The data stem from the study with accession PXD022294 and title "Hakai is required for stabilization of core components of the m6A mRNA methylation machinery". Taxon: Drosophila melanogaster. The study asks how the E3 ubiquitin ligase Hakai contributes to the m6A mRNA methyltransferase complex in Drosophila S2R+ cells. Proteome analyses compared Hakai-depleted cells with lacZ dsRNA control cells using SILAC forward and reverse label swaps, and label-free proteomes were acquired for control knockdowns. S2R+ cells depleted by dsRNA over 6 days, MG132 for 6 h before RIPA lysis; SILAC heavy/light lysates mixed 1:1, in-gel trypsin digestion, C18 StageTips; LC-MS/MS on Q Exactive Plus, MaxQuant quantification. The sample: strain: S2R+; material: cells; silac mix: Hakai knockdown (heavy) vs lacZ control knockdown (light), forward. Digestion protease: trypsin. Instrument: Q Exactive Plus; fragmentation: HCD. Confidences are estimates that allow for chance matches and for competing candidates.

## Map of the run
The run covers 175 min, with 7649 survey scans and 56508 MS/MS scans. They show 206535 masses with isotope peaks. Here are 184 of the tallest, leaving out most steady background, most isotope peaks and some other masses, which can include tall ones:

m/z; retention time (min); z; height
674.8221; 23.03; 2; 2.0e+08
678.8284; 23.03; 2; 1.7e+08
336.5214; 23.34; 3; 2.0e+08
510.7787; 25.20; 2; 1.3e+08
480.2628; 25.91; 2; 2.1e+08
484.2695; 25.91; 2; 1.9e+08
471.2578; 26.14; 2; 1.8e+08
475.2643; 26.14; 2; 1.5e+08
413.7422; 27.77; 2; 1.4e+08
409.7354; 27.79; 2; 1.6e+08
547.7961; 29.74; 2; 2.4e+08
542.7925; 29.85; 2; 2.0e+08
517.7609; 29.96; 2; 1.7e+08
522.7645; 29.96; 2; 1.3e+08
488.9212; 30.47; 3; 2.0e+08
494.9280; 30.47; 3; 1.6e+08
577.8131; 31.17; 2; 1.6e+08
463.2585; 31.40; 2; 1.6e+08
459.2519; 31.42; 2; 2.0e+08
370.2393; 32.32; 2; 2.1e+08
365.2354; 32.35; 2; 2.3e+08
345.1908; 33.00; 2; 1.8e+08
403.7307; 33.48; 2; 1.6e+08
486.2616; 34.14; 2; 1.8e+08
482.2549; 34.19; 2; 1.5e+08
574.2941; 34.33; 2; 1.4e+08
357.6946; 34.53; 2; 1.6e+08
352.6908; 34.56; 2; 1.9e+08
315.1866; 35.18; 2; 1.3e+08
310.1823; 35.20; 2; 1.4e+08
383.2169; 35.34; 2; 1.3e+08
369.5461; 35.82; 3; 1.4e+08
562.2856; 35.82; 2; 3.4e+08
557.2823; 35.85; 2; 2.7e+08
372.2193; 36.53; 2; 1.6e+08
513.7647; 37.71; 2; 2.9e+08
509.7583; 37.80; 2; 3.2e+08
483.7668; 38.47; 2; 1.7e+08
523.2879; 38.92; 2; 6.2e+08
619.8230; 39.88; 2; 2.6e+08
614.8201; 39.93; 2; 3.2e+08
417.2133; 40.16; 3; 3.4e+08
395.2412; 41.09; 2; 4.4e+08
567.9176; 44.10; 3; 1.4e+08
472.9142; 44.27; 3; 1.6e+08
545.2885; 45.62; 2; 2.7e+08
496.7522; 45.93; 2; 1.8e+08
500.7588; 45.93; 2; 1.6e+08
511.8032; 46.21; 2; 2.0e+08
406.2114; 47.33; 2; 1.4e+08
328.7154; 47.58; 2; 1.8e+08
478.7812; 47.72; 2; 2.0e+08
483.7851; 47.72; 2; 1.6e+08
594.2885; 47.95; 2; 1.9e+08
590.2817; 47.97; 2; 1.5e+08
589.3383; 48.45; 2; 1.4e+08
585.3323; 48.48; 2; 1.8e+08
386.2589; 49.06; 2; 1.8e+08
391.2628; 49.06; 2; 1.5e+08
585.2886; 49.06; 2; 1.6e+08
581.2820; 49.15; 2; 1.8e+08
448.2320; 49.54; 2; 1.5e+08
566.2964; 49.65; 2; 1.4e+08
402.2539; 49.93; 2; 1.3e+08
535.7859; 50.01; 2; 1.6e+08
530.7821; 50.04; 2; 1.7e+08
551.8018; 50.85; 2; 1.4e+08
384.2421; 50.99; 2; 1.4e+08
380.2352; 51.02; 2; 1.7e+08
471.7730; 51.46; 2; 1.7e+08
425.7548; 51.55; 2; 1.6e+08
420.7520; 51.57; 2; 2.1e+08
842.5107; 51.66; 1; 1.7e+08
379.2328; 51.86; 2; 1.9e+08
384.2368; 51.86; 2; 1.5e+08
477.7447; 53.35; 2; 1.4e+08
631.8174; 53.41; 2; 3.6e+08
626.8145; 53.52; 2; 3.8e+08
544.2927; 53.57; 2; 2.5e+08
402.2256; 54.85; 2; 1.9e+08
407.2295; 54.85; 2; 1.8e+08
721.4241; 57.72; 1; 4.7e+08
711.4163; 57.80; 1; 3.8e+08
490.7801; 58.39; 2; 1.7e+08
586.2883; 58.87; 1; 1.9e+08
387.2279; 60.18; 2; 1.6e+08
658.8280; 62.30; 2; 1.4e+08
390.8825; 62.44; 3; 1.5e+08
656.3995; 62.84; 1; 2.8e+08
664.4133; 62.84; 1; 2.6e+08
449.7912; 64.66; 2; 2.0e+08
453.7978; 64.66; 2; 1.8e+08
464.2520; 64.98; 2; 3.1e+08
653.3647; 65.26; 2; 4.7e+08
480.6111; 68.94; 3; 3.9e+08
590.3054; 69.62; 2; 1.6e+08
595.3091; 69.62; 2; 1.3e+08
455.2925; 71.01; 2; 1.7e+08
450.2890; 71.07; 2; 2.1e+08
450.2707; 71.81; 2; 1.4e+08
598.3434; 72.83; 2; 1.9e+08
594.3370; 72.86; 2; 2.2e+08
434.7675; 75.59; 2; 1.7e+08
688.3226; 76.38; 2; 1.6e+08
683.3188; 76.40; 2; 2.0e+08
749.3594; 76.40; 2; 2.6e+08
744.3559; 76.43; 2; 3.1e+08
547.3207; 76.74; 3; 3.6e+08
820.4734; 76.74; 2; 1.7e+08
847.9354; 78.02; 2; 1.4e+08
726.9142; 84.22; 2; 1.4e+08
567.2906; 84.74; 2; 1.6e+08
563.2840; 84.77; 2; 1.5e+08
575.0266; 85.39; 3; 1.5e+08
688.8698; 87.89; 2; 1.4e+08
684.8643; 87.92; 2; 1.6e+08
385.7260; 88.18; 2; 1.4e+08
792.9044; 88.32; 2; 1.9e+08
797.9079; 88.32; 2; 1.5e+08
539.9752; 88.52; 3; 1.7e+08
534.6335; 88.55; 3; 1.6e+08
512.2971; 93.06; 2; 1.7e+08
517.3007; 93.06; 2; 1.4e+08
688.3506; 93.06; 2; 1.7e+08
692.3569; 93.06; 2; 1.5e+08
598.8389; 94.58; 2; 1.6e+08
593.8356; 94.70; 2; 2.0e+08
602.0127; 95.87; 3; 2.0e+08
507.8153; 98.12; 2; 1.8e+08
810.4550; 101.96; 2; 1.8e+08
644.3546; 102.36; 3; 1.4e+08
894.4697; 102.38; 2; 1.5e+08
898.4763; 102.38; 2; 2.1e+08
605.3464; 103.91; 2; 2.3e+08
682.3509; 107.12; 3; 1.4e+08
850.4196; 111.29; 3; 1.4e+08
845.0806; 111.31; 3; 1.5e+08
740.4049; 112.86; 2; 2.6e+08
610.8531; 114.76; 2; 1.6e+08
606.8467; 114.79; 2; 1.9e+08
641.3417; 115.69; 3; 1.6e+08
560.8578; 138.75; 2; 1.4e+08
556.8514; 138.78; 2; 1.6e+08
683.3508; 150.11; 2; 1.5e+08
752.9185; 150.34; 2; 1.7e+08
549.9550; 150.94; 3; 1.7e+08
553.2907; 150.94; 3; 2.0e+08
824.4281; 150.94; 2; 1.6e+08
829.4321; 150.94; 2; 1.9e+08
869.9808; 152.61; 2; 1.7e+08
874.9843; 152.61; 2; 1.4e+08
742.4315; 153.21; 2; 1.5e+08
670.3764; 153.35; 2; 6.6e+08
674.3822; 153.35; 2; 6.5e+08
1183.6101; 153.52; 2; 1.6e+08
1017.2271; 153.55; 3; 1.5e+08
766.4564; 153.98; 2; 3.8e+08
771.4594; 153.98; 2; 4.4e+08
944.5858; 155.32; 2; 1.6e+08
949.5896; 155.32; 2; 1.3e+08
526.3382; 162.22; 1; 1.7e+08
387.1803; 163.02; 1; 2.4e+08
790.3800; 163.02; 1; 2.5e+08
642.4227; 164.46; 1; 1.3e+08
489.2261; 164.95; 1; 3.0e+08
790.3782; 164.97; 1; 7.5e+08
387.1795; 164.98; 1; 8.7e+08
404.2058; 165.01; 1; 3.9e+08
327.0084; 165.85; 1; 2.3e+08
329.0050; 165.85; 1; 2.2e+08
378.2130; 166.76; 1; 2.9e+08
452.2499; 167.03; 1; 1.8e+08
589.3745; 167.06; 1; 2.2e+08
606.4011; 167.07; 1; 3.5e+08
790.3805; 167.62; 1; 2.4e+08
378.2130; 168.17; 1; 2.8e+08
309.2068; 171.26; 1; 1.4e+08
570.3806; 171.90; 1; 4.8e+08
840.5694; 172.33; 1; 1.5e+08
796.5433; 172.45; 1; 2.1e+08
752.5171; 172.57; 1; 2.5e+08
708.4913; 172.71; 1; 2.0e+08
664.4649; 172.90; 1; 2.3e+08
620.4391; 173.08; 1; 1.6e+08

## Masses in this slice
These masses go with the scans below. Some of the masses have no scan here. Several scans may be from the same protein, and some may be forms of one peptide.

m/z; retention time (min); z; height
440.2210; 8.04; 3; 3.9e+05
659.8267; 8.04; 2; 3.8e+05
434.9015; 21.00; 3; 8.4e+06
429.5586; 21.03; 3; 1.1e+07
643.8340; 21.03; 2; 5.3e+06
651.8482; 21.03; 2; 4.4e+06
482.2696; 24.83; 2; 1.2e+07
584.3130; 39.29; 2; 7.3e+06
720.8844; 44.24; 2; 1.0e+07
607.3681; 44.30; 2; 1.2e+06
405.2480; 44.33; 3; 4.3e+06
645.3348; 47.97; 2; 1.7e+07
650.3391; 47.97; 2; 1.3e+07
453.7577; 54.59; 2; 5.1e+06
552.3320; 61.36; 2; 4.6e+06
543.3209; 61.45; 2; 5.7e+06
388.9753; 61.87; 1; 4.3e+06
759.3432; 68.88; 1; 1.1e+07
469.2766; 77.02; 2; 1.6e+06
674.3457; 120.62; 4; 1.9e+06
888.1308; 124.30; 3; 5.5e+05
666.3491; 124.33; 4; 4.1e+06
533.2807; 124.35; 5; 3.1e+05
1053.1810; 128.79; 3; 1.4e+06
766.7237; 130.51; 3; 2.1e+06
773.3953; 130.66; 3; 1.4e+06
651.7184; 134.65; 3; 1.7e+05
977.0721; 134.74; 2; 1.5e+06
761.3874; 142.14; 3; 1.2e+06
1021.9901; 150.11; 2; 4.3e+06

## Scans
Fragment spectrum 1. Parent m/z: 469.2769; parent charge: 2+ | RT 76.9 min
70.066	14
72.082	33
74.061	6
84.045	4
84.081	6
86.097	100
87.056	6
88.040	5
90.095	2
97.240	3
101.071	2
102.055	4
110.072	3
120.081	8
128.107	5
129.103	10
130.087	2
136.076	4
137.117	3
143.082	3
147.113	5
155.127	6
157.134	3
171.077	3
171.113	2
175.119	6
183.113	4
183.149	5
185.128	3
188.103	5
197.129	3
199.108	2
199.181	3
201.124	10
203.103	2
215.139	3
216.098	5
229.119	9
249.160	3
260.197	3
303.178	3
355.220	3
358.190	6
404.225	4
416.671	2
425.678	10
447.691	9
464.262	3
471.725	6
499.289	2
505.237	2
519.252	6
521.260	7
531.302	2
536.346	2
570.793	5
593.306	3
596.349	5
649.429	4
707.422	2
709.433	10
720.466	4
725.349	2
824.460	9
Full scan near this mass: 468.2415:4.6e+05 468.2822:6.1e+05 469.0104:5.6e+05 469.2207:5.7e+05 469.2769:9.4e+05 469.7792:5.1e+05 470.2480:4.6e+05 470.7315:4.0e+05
Fragment annotation: {"155.127": "y1", "596.349": "y5", "709.433": "y6", "355.220": "y6²⁺", "824.460": "y7", "229.119": "b2", "137.117": "y1-H2O", "201.124": "a2", "84.045": "imm(E-H2O)", "86.097": "imm(L/I)", "88.040": "imm(D)", "101.071": "imm(Q)", "102.055": "imm(E)"}
First choice: LDIQEALK(+8) (uncertain, 45%)

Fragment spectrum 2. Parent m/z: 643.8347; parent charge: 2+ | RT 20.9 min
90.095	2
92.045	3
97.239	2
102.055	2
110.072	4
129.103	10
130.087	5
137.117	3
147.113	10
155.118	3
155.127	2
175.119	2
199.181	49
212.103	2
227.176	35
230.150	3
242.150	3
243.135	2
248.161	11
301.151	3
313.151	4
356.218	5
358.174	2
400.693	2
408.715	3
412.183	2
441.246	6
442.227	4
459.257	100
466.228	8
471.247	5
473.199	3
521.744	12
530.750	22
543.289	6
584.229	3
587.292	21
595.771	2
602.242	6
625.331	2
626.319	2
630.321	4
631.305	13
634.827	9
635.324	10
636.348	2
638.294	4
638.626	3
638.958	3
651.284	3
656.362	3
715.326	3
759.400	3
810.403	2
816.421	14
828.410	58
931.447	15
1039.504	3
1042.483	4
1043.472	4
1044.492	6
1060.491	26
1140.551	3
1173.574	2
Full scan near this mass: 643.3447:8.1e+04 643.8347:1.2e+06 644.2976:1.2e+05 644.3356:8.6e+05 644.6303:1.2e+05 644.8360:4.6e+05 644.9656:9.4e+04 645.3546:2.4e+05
Fragment annotation: {"147.113": "y1", "248.161": "y2", "459.257": "y4", "631.305": "y6", "759.400": "y7", "816.421": "y8", "408.715": "y8²⁺", "931.447": "y9", "466.228": "y9²⁺", "1060.491": "y10", "530.750": "y10²⁺", "1173.574": "y11", "587.292": "y11²⁺", "227.176": "b2", "356.218": "b3", "471.247": "b4", "656.362": "b6", "828.410": "b8", "1039.504": "b10", "1140.551": "b11", "129.103": "y1-H2O", "130.087": "y1-NH3", "230.150": "y2-H2O", "441.246": "y4-H2O", "442.227": "y4-NH3", "1042.483": "y10-H2O", "1043.472": "y10-NH3", "521.744": "y10-H2O²⁺", "810.403": "b8-H2O", "199.181": "a2", "634.827": "precursor-H2O²⁺", "635.324": "precursor-NH3²⁺", "212.103": "internal PN", "243.135": "internal LE", "301.151": "internal DGK", "313.151": "internal PNT", "358.174": "internal DGKG", "102.055": "imm(E)"}
First choice: LLEDGKGDPNTK (secure, 99%)

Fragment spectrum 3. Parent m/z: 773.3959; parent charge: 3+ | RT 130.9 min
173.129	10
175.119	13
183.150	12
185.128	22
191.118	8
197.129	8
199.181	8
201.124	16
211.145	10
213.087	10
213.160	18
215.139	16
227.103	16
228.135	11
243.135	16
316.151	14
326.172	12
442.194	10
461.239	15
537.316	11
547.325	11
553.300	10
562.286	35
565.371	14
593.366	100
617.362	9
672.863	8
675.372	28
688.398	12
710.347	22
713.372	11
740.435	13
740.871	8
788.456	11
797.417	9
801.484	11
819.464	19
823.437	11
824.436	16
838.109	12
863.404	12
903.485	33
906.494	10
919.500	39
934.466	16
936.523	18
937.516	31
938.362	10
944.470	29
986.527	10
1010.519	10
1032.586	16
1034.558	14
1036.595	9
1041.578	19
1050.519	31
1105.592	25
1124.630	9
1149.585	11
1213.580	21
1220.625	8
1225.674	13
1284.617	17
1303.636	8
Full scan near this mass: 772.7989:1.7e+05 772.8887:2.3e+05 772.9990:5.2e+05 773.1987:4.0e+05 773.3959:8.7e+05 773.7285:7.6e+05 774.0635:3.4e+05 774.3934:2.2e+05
Fragment annotation: {"185.128": "y1", "461.239": "y3", "562.286": "y4", "675.372": "y5", "788.456": "y6", "903.485": "y7", "1050.519": "y8", "1213.580": "y9", "1284.617": "y10", "863.404": "y14²⁺", "593.366": "b5", "819.464": "b7", "906.494": "b8", "1034.558": "b9", "1105.592": "b10", "553.300": "b10²⁺", "986.527": "y8-CH4SO", "1149.585": "y9-CH4SO", "1220.625": "y10-CH4SO", "565.371": "a5", "326.172": "internal VPE", "442.194": "internal PESQ"}
First choice: VR(+10)DLVPESQAYM(ox)DLLTFER(+10) (secure, 99%)

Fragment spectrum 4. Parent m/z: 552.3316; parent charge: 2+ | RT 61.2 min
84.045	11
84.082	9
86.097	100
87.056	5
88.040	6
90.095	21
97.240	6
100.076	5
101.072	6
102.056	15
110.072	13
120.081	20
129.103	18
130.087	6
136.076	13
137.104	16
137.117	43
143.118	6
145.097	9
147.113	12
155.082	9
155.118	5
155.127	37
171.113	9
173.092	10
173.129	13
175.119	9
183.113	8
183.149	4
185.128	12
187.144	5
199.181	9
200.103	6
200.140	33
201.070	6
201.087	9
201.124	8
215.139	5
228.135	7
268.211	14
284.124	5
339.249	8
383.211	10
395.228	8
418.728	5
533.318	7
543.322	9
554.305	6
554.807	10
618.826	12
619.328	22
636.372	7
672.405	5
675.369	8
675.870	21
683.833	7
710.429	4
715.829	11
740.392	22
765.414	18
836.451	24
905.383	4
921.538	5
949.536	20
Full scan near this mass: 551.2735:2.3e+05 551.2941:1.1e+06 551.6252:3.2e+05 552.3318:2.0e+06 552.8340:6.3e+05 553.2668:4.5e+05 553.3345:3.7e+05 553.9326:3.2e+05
Fragment annotation: {"155.127": "y1", "268.211": "y2", "339.249": "y3", "395.228": "b3", "636.372": "b5", "765.414": "b6", "383.211": "b6²⁺", "836.451": "b7", "418.728": "b7²⁺", "949.536": "b8", "137.117": "y1-H2O", "921.538": "a8", "543.322": "precursor-H2O²⁺", "84.045": "imm(E-H2O)", "86.097": "imm(L/I)", "88.040": "imm(D)", "101.072": "imm(Q)", "102.056": "imm(E)"}
First choice: R(+10)LDIQEALK(+8) (secure, 99%)

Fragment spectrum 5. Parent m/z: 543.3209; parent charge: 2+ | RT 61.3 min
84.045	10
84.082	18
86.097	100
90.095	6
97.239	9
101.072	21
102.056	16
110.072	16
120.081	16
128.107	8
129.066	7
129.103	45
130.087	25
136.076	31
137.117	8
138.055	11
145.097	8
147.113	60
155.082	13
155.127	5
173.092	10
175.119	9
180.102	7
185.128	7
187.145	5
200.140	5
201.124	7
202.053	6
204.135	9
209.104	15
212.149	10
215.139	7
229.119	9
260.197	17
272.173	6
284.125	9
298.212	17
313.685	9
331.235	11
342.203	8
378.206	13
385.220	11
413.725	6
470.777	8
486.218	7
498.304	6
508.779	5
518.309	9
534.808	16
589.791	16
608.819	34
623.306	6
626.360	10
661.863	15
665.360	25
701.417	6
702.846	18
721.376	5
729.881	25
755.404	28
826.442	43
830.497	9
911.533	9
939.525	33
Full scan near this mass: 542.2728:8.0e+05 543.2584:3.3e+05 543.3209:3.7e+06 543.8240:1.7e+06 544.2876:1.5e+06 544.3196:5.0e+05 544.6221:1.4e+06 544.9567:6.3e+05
Fragment annotation: {"147.113": "y1", "260.197": "y2", "331.235": "y3", "701.417": "y6", "385.220": "b3", "498.304": "b4", "626.360": "b5", "313.685": "b5²⁺", "755.404": "b6", "378.206": "b6²⁺", "826.442": "b7", "413.725": "b7²⁺", "939.525": "b8", "129.103": "y1-H2O", "130.087": "y1-NH3", "911.533": "a8", "534.808": "precursor-NH3²⁺", "185.128": "internal AL", "201.124": "internal LD-CO", "229.119": "internal LD", "342.203": "internal LDI", "486.218": "internal DIQE", "84.045": "imm(E-H2O)", "84.082": "imm(K-NH3)", "86.097": "imm(L/I)", "101.072": "imm(Q)", "102.056": "imm(E)"}
First choice: RLDIQEALK (secure, 99%)

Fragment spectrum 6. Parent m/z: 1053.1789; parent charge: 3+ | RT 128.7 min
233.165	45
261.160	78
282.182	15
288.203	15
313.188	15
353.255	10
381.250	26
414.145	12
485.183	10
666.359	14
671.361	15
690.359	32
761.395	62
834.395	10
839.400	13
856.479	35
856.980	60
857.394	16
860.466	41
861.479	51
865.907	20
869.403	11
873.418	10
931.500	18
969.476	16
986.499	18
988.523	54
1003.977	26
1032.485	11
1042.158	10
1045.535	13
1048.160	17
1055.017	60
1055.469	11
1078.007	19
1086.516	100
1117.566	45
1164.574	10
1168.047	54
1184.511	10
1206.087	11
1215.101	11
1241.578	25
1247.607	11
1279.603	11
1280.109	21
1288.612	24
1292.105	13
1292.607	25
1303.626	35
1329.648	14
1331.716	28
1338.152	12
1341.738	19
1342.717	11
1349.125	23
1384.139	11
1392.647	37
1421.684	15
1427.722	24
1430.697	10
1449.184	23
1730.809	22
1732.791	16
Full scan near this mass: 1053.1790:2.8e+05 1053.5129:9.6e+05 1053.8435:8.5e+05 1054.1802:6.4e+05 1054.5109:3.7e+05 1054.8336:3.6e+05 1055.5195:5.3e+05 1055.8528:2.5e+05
Fragment annotation: {"288.203": "y2", "690.359": "y5", "761.395": "y6", "860.466": "y7", "931.500": "y8", "988.523": "y9", "1117.566": "y10", "1303.626": "y12", "1730.809": "y16", "865.907": "y16²⁺", "1086.516": "y20²⁺", "1168.047": "y21²⁺", "1241.578": "y22²⁺", "1292.105": "y23²⁺", "1349.125": "y24²⁺", "1392.647": "y25²⁺", "1449.184": "y26²⁺", "261.160": "b2", "986.499": "b8", "1427.722": "b12", "857.394": "y16-NH3²⁺", "1078.007": "y20-NH3²⁺", "1384.139": "y25-NH3²⁺", "969.476": "b8-NH3", "233.165": "a2", "313.188": "internal PSK", "1292.607": "y23²⁺+i"}
First choice: IFISNTFYPSKEPTNDGEEGAVASWELR (secure, 99%)

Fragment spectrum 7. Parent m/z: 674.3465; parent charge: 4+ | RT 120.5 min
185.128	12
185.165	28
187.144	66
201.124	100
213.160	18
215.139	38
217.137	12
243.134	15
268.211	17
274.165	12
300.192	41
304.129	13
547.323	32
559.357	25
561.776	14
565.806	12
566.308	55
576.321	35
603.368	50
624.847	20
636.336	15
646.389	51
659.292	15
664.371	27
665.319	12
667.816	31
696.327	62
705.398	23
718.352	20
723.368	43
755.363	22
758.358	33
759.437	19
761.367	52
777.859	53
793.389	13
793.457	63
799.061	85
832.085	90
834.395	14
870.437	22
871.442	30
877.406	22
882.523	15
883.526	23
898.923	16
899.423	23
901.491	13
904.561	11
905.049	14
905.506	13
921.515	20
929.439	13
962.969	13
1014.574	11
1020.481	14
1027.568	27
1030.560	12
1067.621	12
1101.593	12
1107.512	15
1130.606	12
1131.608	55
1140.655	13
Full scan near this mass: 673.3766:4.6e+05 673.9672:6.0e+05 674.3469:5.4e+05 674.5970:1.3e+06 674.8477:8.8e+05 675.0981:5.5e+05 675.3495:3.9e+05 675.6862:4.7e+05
Fragment annotation: {"659.292": "y4", "758.358": "y5", "871.442": "y6", "561.776": "y8²⁺", "667.816": "y10²⁺", "696.327": "y11²⁺", "777.859": "y12²⁺", "834.395": "y13²⁺", "898.923": "y14²⁺", "962.969": "y15²⁺", "1020.481": "y16²⁺", "718.352": "y17³⁺", "761.367": "y18³⁺", "799.061": "y19³⁺", "832.085": "y20³⁺", "201.124": "b2", "300.192": "b3", "1027.568": "b9", "1140.655": "b10", "185.165": "internal LV-CO", "213.160": "internal LV", "215.139": "internal IE-CO", "243.134": "internal IE", "899.423": "y14²⁺+i"}
First choice: SLVIELDKELYGPDNHLVEW(diox)HR (probable, 85%)

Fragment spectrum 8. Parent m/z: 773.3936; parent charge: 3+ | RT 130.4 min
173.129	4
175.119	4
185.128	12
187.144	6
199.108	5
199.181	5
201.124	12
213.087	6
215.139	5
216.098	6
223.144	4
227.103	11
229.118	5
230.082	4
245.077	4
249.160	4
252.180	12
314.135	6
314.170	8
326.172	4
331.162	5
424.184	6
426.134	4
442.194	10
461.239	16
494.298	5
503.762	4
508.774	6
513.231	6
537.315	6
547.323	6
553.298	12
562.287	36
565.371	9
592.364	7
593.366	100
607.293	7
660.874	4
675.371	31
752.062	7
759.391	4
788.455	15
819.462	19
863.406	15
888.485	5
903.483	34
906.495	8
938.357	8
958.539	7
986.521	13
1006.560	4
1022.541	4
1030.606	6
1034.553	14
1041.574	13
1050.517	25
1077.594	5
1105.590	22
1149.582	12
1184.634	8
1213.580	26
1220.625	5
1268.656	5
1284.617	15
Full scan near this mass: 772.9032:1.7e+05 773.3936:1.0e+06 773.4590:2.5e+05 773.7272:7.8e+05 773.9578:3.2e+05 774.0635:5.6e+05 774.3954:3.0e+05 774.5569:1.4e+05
Same precursor as scan 3 and at about the same time. Recurring here: that scan's y4, y5, y6, y7, y8, y9, y10 and y14²⁺.
Fragment annotation: {"185.128": "y1", "314.170": "y2", "461.239": "y3", "562.287": "y4", "675.371": "y5", "788.455": "y6", "903.483": "y7", "1050.517": "y8", "1213.580": "y9", "607.293": "y9²⁺", "1284.617": "y10", "863.406": "y14²⁺", "494.298": "b4", "593.366": "b5", "819.462": "b7", "906.495": "b8", "1034.553": "b9", "1105.590": "b10", "553.298": "b10²⁺", "1268.656": "b11", "986.521": "y8-CH4SO", "1149.582": "y9-CH4SO", "1220.625": "y10-CH4SO", "249.160": "b2-NH3", "888.485": "b8-H2O", "508.774": "b9-H2O²⁺", "565.371": "a5", "1006.560": "a9", "1077.594": "a10", "752.062": "precursor-CH4SO³⁺", "187.144": "internal LT-CO", "199.108": "internal PE-CO", "201.124": "internal DL-CO", "215.139": "internal LT", "216.098": "internal SQ", "227.103": "internal PE", "229.118": "internal DL", "314.135": "internal PES", "326.172": "internal VPE", "426.134": "internal YM(ox)D", "442.194": "internal PESQ", "513.231": "internal PESQA"}
First choice: VR(+10)DLVPESQAYM(ox)DLLTFER(+10) (secure, 99%)

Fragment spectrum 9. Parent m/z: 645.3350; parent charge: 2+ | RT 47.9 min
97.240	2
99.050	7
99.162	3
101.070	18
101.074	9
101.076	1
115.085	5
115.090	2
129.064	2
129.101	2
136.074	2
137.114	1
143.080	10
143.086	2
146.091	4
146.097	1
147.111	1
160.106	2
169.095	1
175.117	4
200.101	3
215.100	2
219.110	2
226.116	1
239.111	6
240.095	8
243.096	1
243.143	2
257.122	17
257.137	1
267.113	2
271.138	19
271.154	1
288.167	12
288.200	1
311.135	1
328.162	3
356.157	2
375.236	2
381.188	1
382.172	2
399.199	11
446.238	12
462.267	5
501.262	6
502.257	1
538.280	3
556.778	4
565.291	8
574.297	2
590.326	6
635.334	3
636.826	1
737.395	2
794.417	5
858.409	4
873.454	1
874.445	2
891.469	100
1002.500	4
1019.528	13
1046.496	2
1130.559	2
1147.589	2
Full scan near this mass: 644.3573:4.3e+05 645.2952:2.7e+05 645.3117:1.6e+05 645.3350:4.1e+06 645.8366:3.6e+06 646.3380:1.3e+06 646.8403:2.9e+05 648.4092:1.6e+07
Fragment annotation: {"175.117": "y1", "288.200": "y2", "375.236": "y3", "462.267": "y4", "590.326": "y5", "737.395": "y6", "794.417": "y7", "891.469": "y8", "446.238": "y8²⁺", "1019.528": "y9", "1147.589": "y10", "574.297": "y10²⁺", "143.080": "b2", "271.138": "b3", "399.199": "b4", "873.454": "y8-H2O", "874.445": "y8-NH3", "1002.500": "y9-NH3", "501.262": "y9-H2O²⁺", "1130.559": "y10-NH3", "565.291": "y10-H2O²⁺", "381.188": "b4-H2O", "382.172": "b4-NH3", "115.085": "a2", "243.143": "a3", "636.826": "precursor-NH3²⁺", "328.162": "internal AQQ", "101.070": "imm(Q)"}
First choice: AAQQPGFQSSLR (secure, 99%)

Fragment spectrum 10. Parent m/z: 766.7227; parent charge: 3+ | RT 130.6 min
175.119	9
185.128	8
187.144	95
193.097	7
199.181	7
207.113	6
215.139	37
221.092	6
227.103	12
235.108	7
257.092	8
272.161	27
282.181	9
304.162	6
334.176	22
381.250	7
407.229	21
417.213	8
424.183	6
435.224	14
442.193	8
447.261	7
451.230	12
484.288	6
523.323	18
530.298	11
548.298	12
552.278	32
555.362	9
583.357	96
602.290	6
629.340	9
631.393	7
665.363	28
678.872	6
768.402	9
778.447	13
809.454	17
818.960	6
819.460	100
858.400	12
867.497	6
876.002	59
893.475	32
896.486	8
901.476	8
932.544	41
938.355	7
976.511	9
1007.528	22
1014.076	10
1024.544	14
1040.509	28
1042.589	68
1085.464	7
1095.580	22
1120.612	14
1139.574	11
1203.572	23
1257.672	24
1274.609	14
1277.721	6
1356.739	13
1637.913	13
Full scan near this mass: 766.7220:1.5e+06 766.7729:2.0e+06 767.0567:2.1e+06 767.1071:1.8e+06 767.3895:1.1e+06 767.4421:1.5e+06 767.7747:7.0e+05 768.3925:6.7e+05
Fragment annotation: {"175.119": "y1", "304.162": "y2", "451.230": "y3", "552.278": "y4", "665.363": "y5", "778.447": "y6", "893.475": "y7", "1040.509": "y8", "1203.572": "y9", "602.290": "y9²⁺", "1274.609": "y10", "858.400": "y14²⁺", "484.288": "b4", "583.357": "b5", "809.454": "b7", "896.486": "b8", "1024.544": "b9", "1095.580": "b10", "548.298": "b10²⁺", "976.511": "y8-CH4SO", "1139.574": "y9-CH4SO", "555.362": "a5", "442.193": "internal PESQ"}
First choice: VRDLVPESQAYM(ox)DLLTFER (secure, 99%)

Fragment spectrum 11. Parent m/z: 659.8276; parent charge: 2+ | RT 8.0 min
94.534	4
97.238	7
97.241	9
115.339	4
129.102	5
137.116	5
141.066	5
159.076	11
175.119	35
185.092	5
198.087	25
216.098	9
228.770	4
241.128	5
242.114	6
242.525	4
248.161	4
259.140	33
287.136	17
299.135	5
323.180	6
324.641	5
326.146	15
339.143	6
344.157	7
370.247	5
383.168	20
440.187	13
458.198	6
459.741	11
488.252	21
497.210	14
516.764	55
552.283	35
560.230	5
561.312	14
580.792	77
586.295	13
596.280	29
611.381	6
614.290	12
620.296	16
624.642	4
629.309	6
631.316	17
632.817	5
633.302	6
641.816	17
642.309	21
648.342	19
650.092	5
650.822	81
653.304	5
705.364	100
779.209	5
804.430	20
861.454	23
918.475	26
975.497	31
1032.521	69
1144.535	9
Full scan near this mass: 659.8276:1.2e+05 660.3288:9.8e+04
Fragment annotation: {"175.119": "y1", "561.312": "y6", "648.342": "y7", "705.364": "y8", "804.430": "y9", "861.454": "y10", "918.475": "y11", "459.741": "y11²⁺", "975.497": "y12", "488.252": "y12²⁺", "1032.521": "y13", "516.764": "y13²⁺", "552.283": "y14²⁺", "580.792": "y15²⁺", "631.316": "y16²⁺", "159.076": "b2", "216.098": "b3", "287.136": "b4", "344.157": "b5", "458.198": "b7", "614.290": "b9", "1144.535": "b16", "141.066": "b2-H2O", "198.087": "b3-H2O", "326.146": "b5-H2O", "383.168": "b6-H2O", "440.187": "b7-H2O", "497.210": "b8-H2O", "596.280": "b9-H2O", "653.304": "b10-H2O", "259.140": "a4", "586.295": "a9", "650.822": "precursor-H2O²⁺"}
First choice: GTGAGGGGVGSGGGSKR (secure, 99%)

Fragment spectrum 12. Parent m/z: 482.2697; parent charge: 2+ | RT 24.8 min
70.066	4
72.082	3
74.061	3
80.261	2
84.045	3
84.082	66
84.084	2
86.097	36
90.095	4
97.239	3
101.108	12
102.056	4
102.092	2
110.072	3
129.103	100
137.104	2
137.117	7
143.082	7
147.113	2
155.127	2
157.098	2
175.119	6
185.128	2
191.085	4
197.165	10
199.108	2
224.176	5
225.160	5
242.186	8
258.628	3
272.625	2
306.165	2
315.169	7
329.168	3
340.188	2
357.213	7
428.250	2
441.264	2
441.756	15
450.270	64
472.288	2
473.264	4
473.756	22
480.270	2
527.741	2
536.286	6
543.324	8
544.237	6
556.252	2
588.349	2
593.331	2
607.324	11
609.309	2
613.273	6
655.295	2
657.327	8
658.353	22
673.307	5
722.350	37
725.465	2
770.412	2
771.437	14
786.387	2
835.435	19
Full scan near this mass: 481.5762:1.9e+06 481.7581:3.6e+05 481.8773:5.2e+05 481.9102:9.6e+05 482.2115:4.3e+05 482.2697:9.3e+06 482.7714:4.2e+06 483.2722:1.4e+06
Fragment annotation: {"175.119": "y1", "536.286": "y4", "607.324": "y5", "722.350": "y6", "835.435": "y7", "242.186": "b2", "357.213": "b3", "428.250": "b4", "472.288": "y4-CH4SO", "543.324": "y5-CH4SO", "658.353": "y6-CH4SO", "771.437": "y7-CH4SO", "224.176": "b2-H2O", "225.160": "b2-NH3", "340.188": "b3-NH3", "101.108": "a1", "450.270": "precursor-CH4SO²⁺", "473.264": "precursor-H2O²⁺", "473.756": "precursor-NH3²⁺", "74.061": "imm(T)", "84.082": "imm(K-NH3)", "86.097": "imm(L/I)"}
First choice: KLDATIM(ox)R (secure, 99%)

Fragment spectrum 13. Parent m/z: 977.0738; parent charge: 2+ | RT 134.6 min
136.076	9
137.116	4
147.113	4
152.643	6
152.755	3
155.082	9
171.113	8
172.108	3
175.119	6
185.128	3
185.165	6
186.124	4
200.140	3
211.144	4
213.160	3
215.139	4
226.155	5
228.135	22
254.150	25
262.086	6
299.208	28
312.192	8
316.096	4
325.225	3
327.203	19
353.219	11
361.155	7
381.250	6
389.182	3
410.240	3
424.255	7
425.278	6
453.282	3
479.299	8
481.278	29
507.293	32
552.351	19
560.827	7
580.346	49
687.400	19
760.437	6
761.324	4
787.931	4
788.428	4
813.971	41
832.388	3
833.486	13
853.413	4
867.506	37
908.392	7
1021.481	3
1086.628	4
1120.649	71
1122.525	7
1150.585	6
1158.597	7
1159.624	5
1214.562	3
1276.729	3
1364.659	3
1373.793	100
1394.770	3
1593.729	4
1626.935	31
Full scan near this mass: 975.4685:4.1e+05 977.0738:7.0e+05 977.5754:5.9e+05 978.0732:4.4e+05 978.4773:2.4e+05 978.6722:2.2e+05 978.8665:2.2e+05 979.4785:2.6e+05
Fragment annotation: {"175.119": "y1", "867.506": "y8", "1120.649": "y11", "560.827": "y11²⁺", "1276.729": "y13", "1373.793": "y14", "687.400": "y14²⁺", "1626.935": "y17", "813.971": "y17²⁺", "171.113": "b2", "228.135": "b3", "327.203": "b4", "424.255": "b5", "481.278": "b6", "580.346": "b7", "833.486": "b10", "1086.628": "b13", "200.140": "a3", "299.208": "a4", "453.282": "a6", "552.351": "a7", "155.082": "internal PG", "254.150": "internal GVP", "353.219": "internal VPGV", "507.293": "internal PGVPGV"}
First choice: VAGVPGVPGVPGVPGPSLLQR (secure, 99%)

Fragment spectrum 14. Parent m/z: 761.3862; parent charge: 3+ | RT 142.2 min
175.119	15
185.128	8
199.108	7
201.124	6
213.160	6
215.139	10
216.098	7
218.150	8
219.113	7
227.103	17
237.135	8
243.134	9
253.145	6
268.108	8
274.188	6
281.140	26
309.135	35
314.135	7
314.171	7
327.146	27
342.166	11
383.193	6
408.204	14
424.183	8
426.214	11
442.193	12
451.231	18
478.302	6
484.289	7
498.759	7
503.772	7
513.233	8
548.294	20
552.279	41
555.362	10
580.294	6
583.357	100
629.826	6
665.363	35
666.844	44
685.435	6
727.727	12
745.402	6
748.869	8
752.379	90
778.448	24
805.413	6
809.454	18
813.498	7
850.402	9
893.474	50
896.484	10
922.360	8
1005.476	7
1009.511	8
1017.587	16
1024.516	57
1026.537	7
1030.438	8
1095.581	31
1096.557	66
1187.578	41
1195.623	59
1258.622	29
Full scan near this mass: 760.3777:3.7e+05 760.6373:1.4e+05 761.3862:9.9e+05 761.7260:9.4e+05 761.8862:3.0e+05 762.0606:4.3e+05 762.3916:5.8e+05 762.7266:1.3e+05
Against scan 10, this peptide measures about 16.01 Da lighter. The peaks in common include scan 10's b10, b10²⁺, y1, y3, y4, y5, y6 and y7. Shifted by that mass, divided by the ion's charge: scan 10's y8 to 1024.516, y9 to 1187.578, y14²⁺ to 850.402.
Fragment annotation: {"175.119": "y1", "451.231": "y3", "552.279": "y4", "665.363": "y5", "778.448": "y6", "893.474": "y7", "1024.516": "y8", "1187.578": "y9", "850.402": "y14²⁺", "484.289": "b4", "583.357": "b5", "809.454": "b7", "896.484": "b8", "1095.581": "b10", "548.294": "b10²⁺", "629.826": "b11²⁺", "1005.476": "y17-NH3²⁺", "503.772": "b9-H2O²⁺", "555.362": "a5", "199.108": "internal PE-CO", "213.160": "internal LV", "215.139": "internal LT", "216.098": "internal SQ", "227.103": "internal PE", "314.135": "internal PES", "442.193": "internal PESQ", "513.233": "internal PESQA"}
First choice: VRDLVPESQAYMDLLTFER (secure, 99%)

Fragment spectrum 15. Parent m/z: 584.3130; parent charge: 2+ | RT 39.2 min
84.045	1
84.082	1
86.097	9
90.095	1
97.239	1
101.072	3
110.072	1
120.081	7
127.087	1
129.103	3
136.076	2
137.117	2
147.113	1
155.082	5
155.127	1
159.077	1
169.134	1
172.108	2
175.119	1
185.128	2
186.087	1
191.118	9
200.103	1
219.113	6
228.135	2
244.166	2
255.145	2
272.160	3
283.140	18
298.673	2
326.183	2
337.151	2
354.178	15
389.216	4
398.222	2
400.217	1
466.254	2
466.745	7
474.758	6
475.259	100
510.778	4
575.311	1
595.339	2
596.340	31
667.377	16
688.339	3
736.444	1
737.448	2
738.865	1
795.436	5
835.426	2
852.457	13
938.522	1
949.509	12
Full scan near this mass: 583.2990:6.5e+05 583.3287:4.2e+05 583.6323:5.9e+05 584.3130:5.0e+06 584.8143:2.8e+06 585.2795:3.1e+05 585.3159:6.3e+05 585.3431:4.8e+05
Fragment annotation: {"185.128": "y1", "272.160": "y2", "400.217": "y3", "596.340": "y5", "298.673": "y5²⁺", "667.377": "y6", "795.436": "y7", "398.222": "y7²⁺", "852.457": "y8", "949.509": "y9", "475.259": "y9²⁺", "510.778": "y10²⁺", "219.113": "b2", "389.216": "y7-H2O²⁺", "835.426": "y8-NH3", "466.254": "y9-H2O²⁺", "466.745": "y9-NH3²⁺", "191.118": "a2", "575.311": "precursor-H2O²⁺", "127.087": "internal PG-CO", "155.082": "internal PG", "172.108": "internal QA-CO", "186.087": "internal GQ", "200.103": "internal QA", "228.135": "internal VQ", "283.140": "internal PGQ", "354.178": "internal APGQ", "84.045": "imm(Q-NH3)", "101.072": "imm(Q)", "120.081": "imm(F)"}
First choice: FAPGQAPVQSR(+10) (secure, 99%)

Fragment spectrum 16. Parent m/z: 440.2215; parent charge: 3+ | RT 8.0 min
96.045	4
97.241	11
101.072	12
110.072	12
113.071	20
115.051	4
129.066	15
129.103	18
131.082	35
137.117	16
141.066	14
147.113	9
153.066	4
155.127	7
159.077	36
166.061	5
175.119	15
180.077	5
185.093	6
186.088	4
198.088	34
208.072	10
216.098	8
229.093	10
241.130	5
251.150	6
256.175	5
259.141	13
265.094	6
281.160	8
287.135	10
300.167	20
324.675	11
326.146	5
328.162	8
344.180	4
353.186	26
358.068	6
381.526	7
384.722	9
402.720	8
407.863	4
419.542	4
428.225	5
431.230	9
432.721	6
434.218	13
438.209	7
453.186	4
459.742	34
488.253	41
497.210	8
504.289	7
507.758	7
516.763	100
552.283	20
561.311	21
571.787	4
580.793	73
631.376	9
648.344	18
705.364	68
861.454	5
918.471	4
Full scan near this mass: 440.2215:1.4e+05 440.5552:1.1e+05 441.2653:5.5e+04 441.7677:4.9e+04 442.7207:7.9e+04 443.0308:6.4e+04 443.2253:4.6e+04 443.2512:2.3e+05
Same neutral mass as scan 11, at another charge and at about the same time. Recurring here: that scan's y8, y10, y11, y11²⁺, y12²⁺, y13²⁺, y14²⁺ and y15²⁺.
Fragment annotation: {"175.119": "y1", "504.289": "y5", "561.311": "y6", "281.160": "y6²⁺", "648.344": "y7", "324.675": "y7²⁺", "705.364": "y8", "353.186": "y8²⁺", "402.720": "y9²⁺", "861.454": "y10", "431.230": "y10²⁺", "918.471": "y11", "459.742": "y11²⁺", "488.253": "y12²⁺", "516.763": "y13²⁺", "552.283": "y14²⁺", "580.793": "y15²⁺", "159.077": "b2", "216.098": "b3", "287.135": "b4", "344.180": "y8-H2O²⁺", "507.758": "y13-H2O²⁺", "571.787": "y15-H2O²⁺", "141.066": "b2-H2O", "198.088": "b3-H2O", "326.146": "b5-H2O", "497.210": "b8-H2O", "131.082": "a2", "259.141": "a4", "434.218": "precursor-H2O³⁺", "101.072": "internal GA-CO", "115.051": "internal GG", "129.066": "internal GA", "186.088": "internal GAG", "229.093": "internal GGGG"}
First choice: GTGAGGGGVGSGGGSKR (secure, 99%)

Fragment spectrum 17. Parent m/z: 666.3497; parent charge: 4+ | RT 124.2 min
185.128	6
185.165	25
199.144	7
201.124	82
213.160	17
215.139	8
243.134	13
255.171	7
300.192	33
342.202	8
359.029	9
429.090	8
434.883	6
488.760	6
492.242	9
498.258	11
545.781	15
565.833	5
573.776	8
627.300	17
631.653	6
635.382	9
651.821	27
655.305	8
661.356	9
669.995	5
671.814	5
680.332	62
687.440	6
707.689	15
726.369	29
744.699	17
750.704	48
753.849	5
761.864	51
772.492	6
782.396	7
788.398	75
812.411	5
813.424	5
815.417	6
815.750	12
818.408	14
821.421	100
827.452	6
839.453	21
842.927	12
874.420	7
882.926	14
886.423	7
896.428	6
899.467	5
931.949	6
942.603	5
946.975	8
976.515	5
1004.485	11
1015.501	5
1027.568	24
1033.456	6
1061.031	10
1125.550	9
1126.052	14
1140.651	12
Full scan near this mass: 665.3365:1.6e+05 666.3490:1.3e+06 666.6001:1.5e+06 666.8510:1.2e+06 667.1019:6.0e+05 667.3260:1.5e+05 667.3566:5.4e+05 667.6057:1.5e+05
Relative to scan 7, the neutral mass is about 31.99 Da lighter. Shared peaks include scan 7's b2, b3, b9 and b10. Moved by the same mass, divided by the ion's charge: that scan's y4 to 627.300, y5 to 726.369, y6 to 839.453, y8²⁺ to 545.781, y10²⁺ to 651.821.
Fragment annotation: {"498.258": "y3", "627.300": "y4", "726.369": "y5", "839.453": "y6", "976.515": "y7", "488.760": "y7²⁺", "545.781": "y8²⁺", "651.821": "y10²⁺", "434.883": "y10³⁺", "680.332": "y11²⁺", "761.864": "y12²⁺", "818.408": "y13²⁺", "882.926": "y14²⁺", "946.975": "y15²⁺", "631.653": "y15³⁺", "1004.485": "y16²⁺", "669.995": "y16³⁺", "1061.031": "y17²⁺", "707.689": "y17³⁺", "1125.550": "y18²⁺", "750.704": "y18³⁺", "788.398": "y19³⁺", "821.421": "y20³⁺", "201.124": "b2", "300.192": "b3", "1027.568": "b9", "1140.651": "b10", "671.814": "y11-NH3²⁺", "874.420": "y14-NH3²⁺", "185.165": "internal LV-CO", "213.160": "internal LV", "215.139": "internal IE-CO", "243.134": "internal IE", "342.202": "internal VIE", "1126.052": "y18²⁺+i"}
First choice: SLVIELDKELYGPDNHLVEWHR (secure, 99%)

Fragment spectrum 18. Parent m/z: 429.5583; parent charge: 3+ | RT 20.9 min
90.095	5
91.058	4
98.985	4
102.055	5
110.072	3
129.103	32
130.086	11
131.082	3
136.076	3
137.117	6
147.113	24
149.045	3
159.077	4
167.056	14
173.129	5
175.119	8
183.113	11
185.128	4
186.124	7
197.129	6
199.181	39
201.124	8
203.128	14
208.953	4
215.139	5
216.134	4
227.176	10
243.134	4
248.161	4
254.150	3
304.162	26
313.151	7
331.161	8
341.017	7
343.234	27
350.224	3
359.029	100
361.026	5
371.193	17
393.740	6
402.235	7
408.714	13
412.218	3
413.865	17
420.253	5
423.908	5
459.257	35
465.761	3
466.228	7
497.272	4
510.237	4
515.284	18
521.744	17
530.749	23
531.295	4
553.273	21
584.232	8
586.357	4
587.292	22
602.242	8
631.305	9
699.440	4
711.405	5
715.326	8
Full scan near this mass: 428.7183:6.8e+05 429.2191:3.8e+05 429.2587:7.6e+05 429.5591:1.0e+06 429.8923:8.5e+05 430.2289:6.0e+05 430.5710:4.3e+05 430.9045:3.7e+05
Same neutral mass as scan 2, in a different charge state and at about the same time. Shared peaks include that scan's y1, y2, y4, y6, y8²⁺, y9²⁺, y10²⁺ and y11²⁺.
Fragment annotation: {"147.113": "y1", "248.161": "y2", "459.257": "y4", "631.305": "y6", "408.714": "y8²⁺", "466.228": "y9²⁺", "530.749": "y10²⁺", "587.292": "y11²⁺", "227.176": "b2", "129.103": "y1-H2O", "130.086": "y1-NH3", "521.744": "y10-H2O²⁺", "199.181": "a2", "313.151": "internal PNT", "102.055": "imm(E)"}
First choice: LLEDGKGDPNTK (secure, 99%)

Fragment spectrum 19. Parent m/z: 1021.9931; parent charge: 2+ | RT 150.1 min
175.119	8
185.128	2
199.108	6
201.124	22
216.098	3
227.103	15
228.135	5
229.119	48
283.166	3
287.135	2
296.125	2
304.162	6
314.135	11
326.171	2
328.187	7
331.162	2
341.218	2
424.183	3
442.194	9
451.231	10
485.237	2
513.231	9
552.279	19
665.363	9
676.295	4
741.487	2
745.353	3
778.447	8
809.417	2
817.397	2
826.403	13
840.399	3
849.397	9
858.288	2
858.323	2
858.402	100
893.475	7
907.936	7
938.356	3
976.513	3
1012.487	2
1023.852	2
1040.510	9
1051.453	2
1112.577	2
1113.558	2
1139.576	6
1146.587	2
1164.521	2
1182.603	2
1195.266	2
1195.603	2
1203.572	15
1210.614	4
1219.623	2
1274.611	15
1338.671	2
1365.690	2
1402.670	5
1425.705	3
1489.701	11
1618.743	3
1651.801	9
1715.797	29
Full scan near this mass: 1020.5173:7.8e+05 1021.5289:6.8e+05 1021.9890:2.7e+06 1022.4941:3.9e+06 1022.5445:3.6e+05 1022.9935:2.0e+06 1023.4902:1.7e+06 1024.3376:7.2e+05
Compared with scan 10, this peptide measures about 255.17 Da lighter. The peaks in common include scan 10's y4, y5, y6, y7, y8, y9, y10 and y14²⁺. Moved by the same mass: scan 10's b4 to 229.119 (b2 here), b5 to 328.187 (b3 here).
Fragment annotation: {"175.119": "y1", "304.162": "y2", "451.231": "y3", "552.279": "y4", "665.363": "y5", "778.447": "y6", "893.475": "y7", "1040.510": "y8", "1203.572": "y9", "1274.611": "y10", "1402.670": "y11", "1489.701": "y12", "745.353": "y12²⁺", "1618.743": "y13", "1715.797": "y14", "858.402": "y14²⁺", "907.936": "y15²⁺", "229.119": "b2", "328.187": "b3", "287.135": "y2-NH3", "976.513": "y8-CH4SO", "1139.576": "y9-CH4SO", "1210.614": "y10-CH4SO", "1338.671": "y11-CH4SO", "1425.705": "y12-CH4SO", "1651.801": "y14-CH4SO", "826.403": "y14-CH4SO²⁺", "849.397": "y14-H2O²⁺", "201.124": "a2", "199.108": "internal PE-CO", "216.098": "internal SQ", "227.103": "internal PE", "296.125": "internal PES-H2O", "314.135": "internal PES", "326.171": "internal VPE", "442.194": "internal PESQ", "513.231": "internal PESQA", "676.295": "internal PESQAY"}
First choice: DLVPESQAYM(ox)DLLTFER (secure, 99%)

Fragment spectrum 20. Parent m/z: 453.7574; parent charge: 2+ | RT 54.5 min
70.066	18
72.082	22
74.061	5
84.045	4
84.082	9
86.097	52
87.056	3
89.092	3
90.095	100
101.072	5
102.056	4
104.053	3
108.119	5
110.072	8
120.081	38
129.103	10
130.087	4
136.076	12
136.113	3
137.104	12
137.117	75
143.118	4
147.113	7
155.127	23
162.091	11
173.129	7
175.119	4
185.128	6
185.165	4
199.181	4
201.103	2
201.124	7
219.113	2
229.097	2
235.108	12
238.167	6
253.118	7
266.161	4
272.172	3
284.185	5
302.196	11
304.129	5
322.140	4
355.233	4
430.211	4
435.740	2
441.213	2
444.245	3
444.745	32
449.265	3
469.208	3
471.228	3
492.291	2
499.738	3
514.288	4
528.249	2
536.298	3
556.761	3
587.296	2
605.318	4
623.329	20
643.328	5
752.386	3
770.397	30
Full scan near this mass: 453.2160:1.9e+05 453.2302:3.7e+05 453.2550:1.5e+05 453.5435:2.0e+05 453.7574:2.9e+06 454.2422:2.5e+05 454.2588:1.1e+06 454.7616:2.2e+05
Fragment annotation: {"155.127": "y1", "302.196": "y2", "449.265": "y3", "536.298": "y4", "623.329": "y5", "770.397": "y6", "284.185": "b2", "605.318": "b5", "752.386": "b6", "137.117": "y1-H2O", "304.129": "internal FSS-H2O", "322.140": "internal FSS", "469.208": "internal FSSF", "120.081": "imm(F)"}
First choice: K(+8)FSSFFK(+8) (secure, 99%)

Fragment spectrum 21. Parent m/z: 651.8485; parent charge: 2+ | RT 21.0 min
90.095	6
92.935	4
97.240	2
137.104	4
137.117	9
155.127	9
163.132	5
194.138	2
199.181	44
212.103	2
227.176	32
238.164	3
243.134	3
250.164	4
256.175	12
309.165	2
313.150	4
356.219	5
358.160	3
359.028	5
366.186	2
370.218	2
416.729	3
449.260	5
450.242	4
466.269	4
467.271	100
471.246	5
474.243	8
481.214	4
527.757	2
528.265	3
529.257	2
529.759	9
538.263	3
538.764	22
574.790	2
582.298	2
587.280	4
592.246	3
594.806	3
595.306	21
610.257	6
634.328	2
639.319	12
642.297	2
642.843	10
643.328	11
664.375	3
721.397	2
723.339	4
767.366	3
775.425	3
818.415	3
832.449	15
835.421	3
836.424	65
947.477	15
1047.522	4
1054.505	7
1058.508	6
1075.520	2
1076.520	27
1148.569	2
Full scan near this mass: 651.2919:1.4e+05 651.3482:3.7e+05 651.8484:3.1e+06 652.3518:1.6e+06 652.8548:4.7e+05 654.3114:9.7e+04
Compared with scan 2, the neutral mass is about 16.03 Da heavier. Shared peaks include that scan's b2, b3 and b4. Moved by the same mass, divided by the ion's charge: that scan's y7 to 775.425, y8 to 832.449, y8²⁺ to 416.729, y9 to 947.477, y9²⁺ to 474.243.
Fragment annotation: {"155.127": "y1", "256.175": "y2", "370.218": "y3", "467.271": "y4", "582.298": "y5", "639.319": "y6", "775.425": "y7", "832.449": "y8", "416.729": "y8²⁺", "947.477": "y9", "474.243": "y9²⁺", "1076.520": "y10", "538.764": "y10²⁺", "595.306": "y11²⁺", "227.176": "b2", "356.219": "b3", "471.246": "b4", "528.265": "b5", "664.375": "b6", "721.397": "b7", "836.424": "b8", "1047.522": "b10", "1148.569": "b11", "574.790": "b11²⁺", "137.117": "y1-H2O", "238.164": "y2-H2O", "449.260": "y4-H2O", "450.242": "y4-NH3", "1058.508": "y10-H2O", "529.759": "y10-H2O²⁺", "818.415": "b8-H2O", "199.181": "a2", "642.843": "precursor-H2O²⁺", "643.328": "precursor-NH3²⁺", "194.138": "internal GK(+8)", "212.103": "internal PN", "243.134": "internal LE", "309.165": "internal DGK(+8)", "313.150": "internal PNT", "358.160": "internal LED", "366.186": "internal DGK(+8)G"}
First choice: LLEDGK(+8)GDPNTK(+8) (secure, 99%)

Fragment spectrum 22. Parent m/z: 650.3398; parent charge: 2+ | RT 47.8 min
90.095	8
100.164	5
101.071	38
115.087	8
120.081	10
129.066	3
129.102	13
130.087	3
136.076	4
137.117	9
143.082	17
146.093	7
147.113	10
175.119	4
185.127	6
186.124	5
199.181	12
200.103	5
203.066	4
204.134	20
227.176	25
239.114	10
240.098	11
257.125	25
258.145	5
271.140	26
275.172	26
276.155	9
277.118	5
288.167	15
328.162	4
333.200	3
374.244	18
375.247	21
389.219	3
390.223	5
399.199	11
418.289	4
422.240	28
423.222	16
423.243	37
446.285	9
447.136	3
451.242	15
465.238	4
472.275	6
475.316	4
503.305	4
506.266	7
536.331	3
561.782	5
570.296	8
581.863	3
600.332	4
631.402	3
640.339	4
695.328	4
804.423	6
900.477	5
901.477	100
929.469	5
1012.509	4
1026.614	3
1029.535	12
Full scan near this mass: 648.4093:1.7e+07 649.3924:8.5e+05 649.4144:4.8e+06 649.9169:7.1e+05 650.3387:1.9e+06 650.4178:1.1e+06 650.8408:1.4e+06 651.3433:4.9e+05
Against scan 9, this peptide measures about 10.01 Da heavier. Shared peaks include scan 9's b2, b3 and b4. Shifted by that mass: that scan's y1 to 185.127, y4 to 472.275, y5 to 600.332, y7 to 804.423, y8 to 901.477.
Fragment annotation: {"185.127": "y1", "472.275": "y4", "600.332": "y5", "804.423": "y7", "901.477": "y8", "451.242": "y8²⁺", "1029.535": "y9", "143.082": "b2", "271.140": "b3", "399.199": "b4", "1012.509": "y9-NH3", "506.266": "y9-H2O²⁺", "570.296": "y10-H2O²⁺", "115.087": "a2", "328.162": "internal AQQ", "101.071": "imm(Q)", "120.081": "imm(F)"}
First choice: AAQQPGFQSSLR(+10) (secure, 99%)

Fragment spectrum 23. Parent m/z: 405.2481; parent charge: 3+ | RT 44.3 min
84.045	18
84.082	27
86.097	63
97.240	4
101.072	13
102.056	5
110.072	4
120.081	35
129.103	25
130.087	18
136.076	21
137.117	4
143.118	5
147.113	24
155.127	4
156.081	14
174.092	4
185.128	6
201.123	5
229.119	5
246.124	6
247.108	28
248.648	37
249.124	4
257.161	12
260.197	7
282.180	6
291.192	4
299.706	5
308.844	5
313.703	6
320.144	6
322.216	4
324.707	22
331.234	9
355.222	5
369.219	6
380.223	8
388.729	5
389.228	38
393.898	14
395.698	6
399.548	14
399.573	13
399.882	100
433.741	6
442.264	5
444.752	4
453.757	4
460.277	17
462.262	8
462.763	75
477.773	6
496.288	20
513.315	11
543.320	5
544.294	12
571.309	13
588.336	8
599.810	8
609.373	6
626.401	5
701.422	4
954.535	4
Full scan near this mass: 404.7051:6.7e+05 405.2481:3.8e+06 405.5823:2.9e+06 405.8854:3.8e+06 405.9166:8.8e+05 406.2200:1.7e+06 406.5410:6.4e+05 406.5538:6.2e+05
Against scan 5, the neutral mass is about 128.10 Da heavier. The peaks in common include that scan's y1, y2, y3 and y6. Shifted by that mass, divided by the ion's charge: scan 5's b3 to 513.315 (b4 here), b4 to 626.401 (b5 here), b7 to 954.535 (b8 here), b7²⁺ to 477.773 (b8²⁺ here).
Fragment annotation: {"147.113": "y1", "260.197": "y2", "331.234": "y3", "460.277": "y4", "588.336": "y5", "701.422": "y6", "543.320": "y9²⁺", "513.315": "b4", "257.161": "b4²⁺", "626.401": "b5", "313.703": "b5²⁺", "954.535": "b8", "477.773": "b8²⁺", "129.103": "y1-H2O", "130.087": "y1-NH3", "442.264": "y4-H2O", "571.309": "y5-NH3", "496.288": "b4-NH3", "248.648": "b4-NH3²⁺", "609.373": "b5-NH3", "369.219": "b6-NH3²⁺", "433.741": "b7-NH3²⁺", "399.573": "precursor-NH3³⁺", "84.045": "imm(E-H2O)", "84.082": "imm(K-NH3)", "86.097": "imm(L/I)", "101.072": "imm(Q)", "102.056": "imm(E)"}
First choice: KRLDIQEALK (secure, 99%)

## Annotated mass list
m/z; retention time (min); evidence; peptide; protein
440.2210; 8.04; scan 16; GTGAGGGGVGSGGGSKR; Bap60
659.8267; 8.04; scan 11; GTGAGGGGVGSGGGSKR; Bap60
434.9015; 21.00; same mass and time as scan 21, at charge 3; LLEDGK(+8)GDPNTK(+8); Bap60
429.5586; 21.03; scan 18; LLEDGKGDPNTK; Bap60
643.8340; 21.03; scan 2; LLEDGKGDPNTK; Bap60
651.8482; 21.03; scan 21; LLEDGK(+8)GDPNTK(+8); Bap60
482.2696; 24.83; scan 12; KLDATIM(ox)R; Bap60
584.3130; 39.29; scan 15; FAPGQAPVQSR(+10); Bap60
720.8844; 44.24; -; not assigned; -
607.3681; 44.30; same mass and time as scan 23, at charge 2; KRLDIQEALK; Bap60
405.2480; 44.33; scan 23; KRLDIQEALK; Bap60
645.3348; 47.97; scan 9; AAQQPGFQSSLR; Bap60
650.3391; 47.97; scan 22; AAQQPGFQSSLR(+10); Bap60
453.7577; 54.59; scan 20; K(+8)FSSFFK(+8); Bap60
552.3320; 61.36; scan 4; R(+10)LDIQEALK(+8); Bap60
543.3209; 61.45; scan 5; RLDIQEALK; Bap60
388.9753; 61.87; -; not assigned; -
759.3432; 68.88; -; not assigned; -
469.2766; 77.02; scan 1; LDIQEALK(+8) (only a guess); Bap60, if the peptide is right
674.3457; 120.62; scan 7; SLVIELDKELYGPDNHLVEW(diox)HR; Bap60
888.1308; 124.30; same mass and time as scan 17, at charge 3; SLVIELDKELYGPDNHLVEWHR; Bap60
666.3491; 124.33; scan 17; SLVIELDKELYGPDNHLVEWHR; Bap60
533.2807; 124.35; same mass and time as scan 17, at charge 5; SLVIELDKELYGPDNHLVEWHR; Bap60
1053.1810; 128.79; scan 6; IFISNTFYPSKEPTNDGEEGAVASWELR; Bap60
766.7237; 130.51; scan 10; VRDLVPESQAYM(ox)DLLTFER; Bap60
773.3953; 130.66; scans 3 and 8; VR(+10)DLVPESQAYM(ox)DLLTFER(+10); Bap60
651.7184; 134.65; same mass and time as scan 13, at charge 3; VAGVPGVPGVPGVPGPSLLQR; Bap60
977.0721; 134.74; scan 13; VAGVPGVPGVPGVPGPSLLQR; Bap60
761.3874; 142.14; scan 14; VRDLVPESQAYMDLLTFER; Bap60
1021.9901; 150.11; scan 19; DLVPESQAYM(ox)DLLTFER; Bap60

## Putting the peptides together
- Scans 2, 3, 4, 5, 6, 7, 8, 9, 10, 11, 12, 13, 14, 15, 16, 17, 18, 19, 20, 21, 22 and 23: 13 peptides of Brahma-associated protein of 60 kDa (Bap60, Q9VYG2). These scans cover residues 5-15, 56-105, 139-175, 186-213, 218-229 and 233-261 of its 515 residues. Scan 1 may belong here too.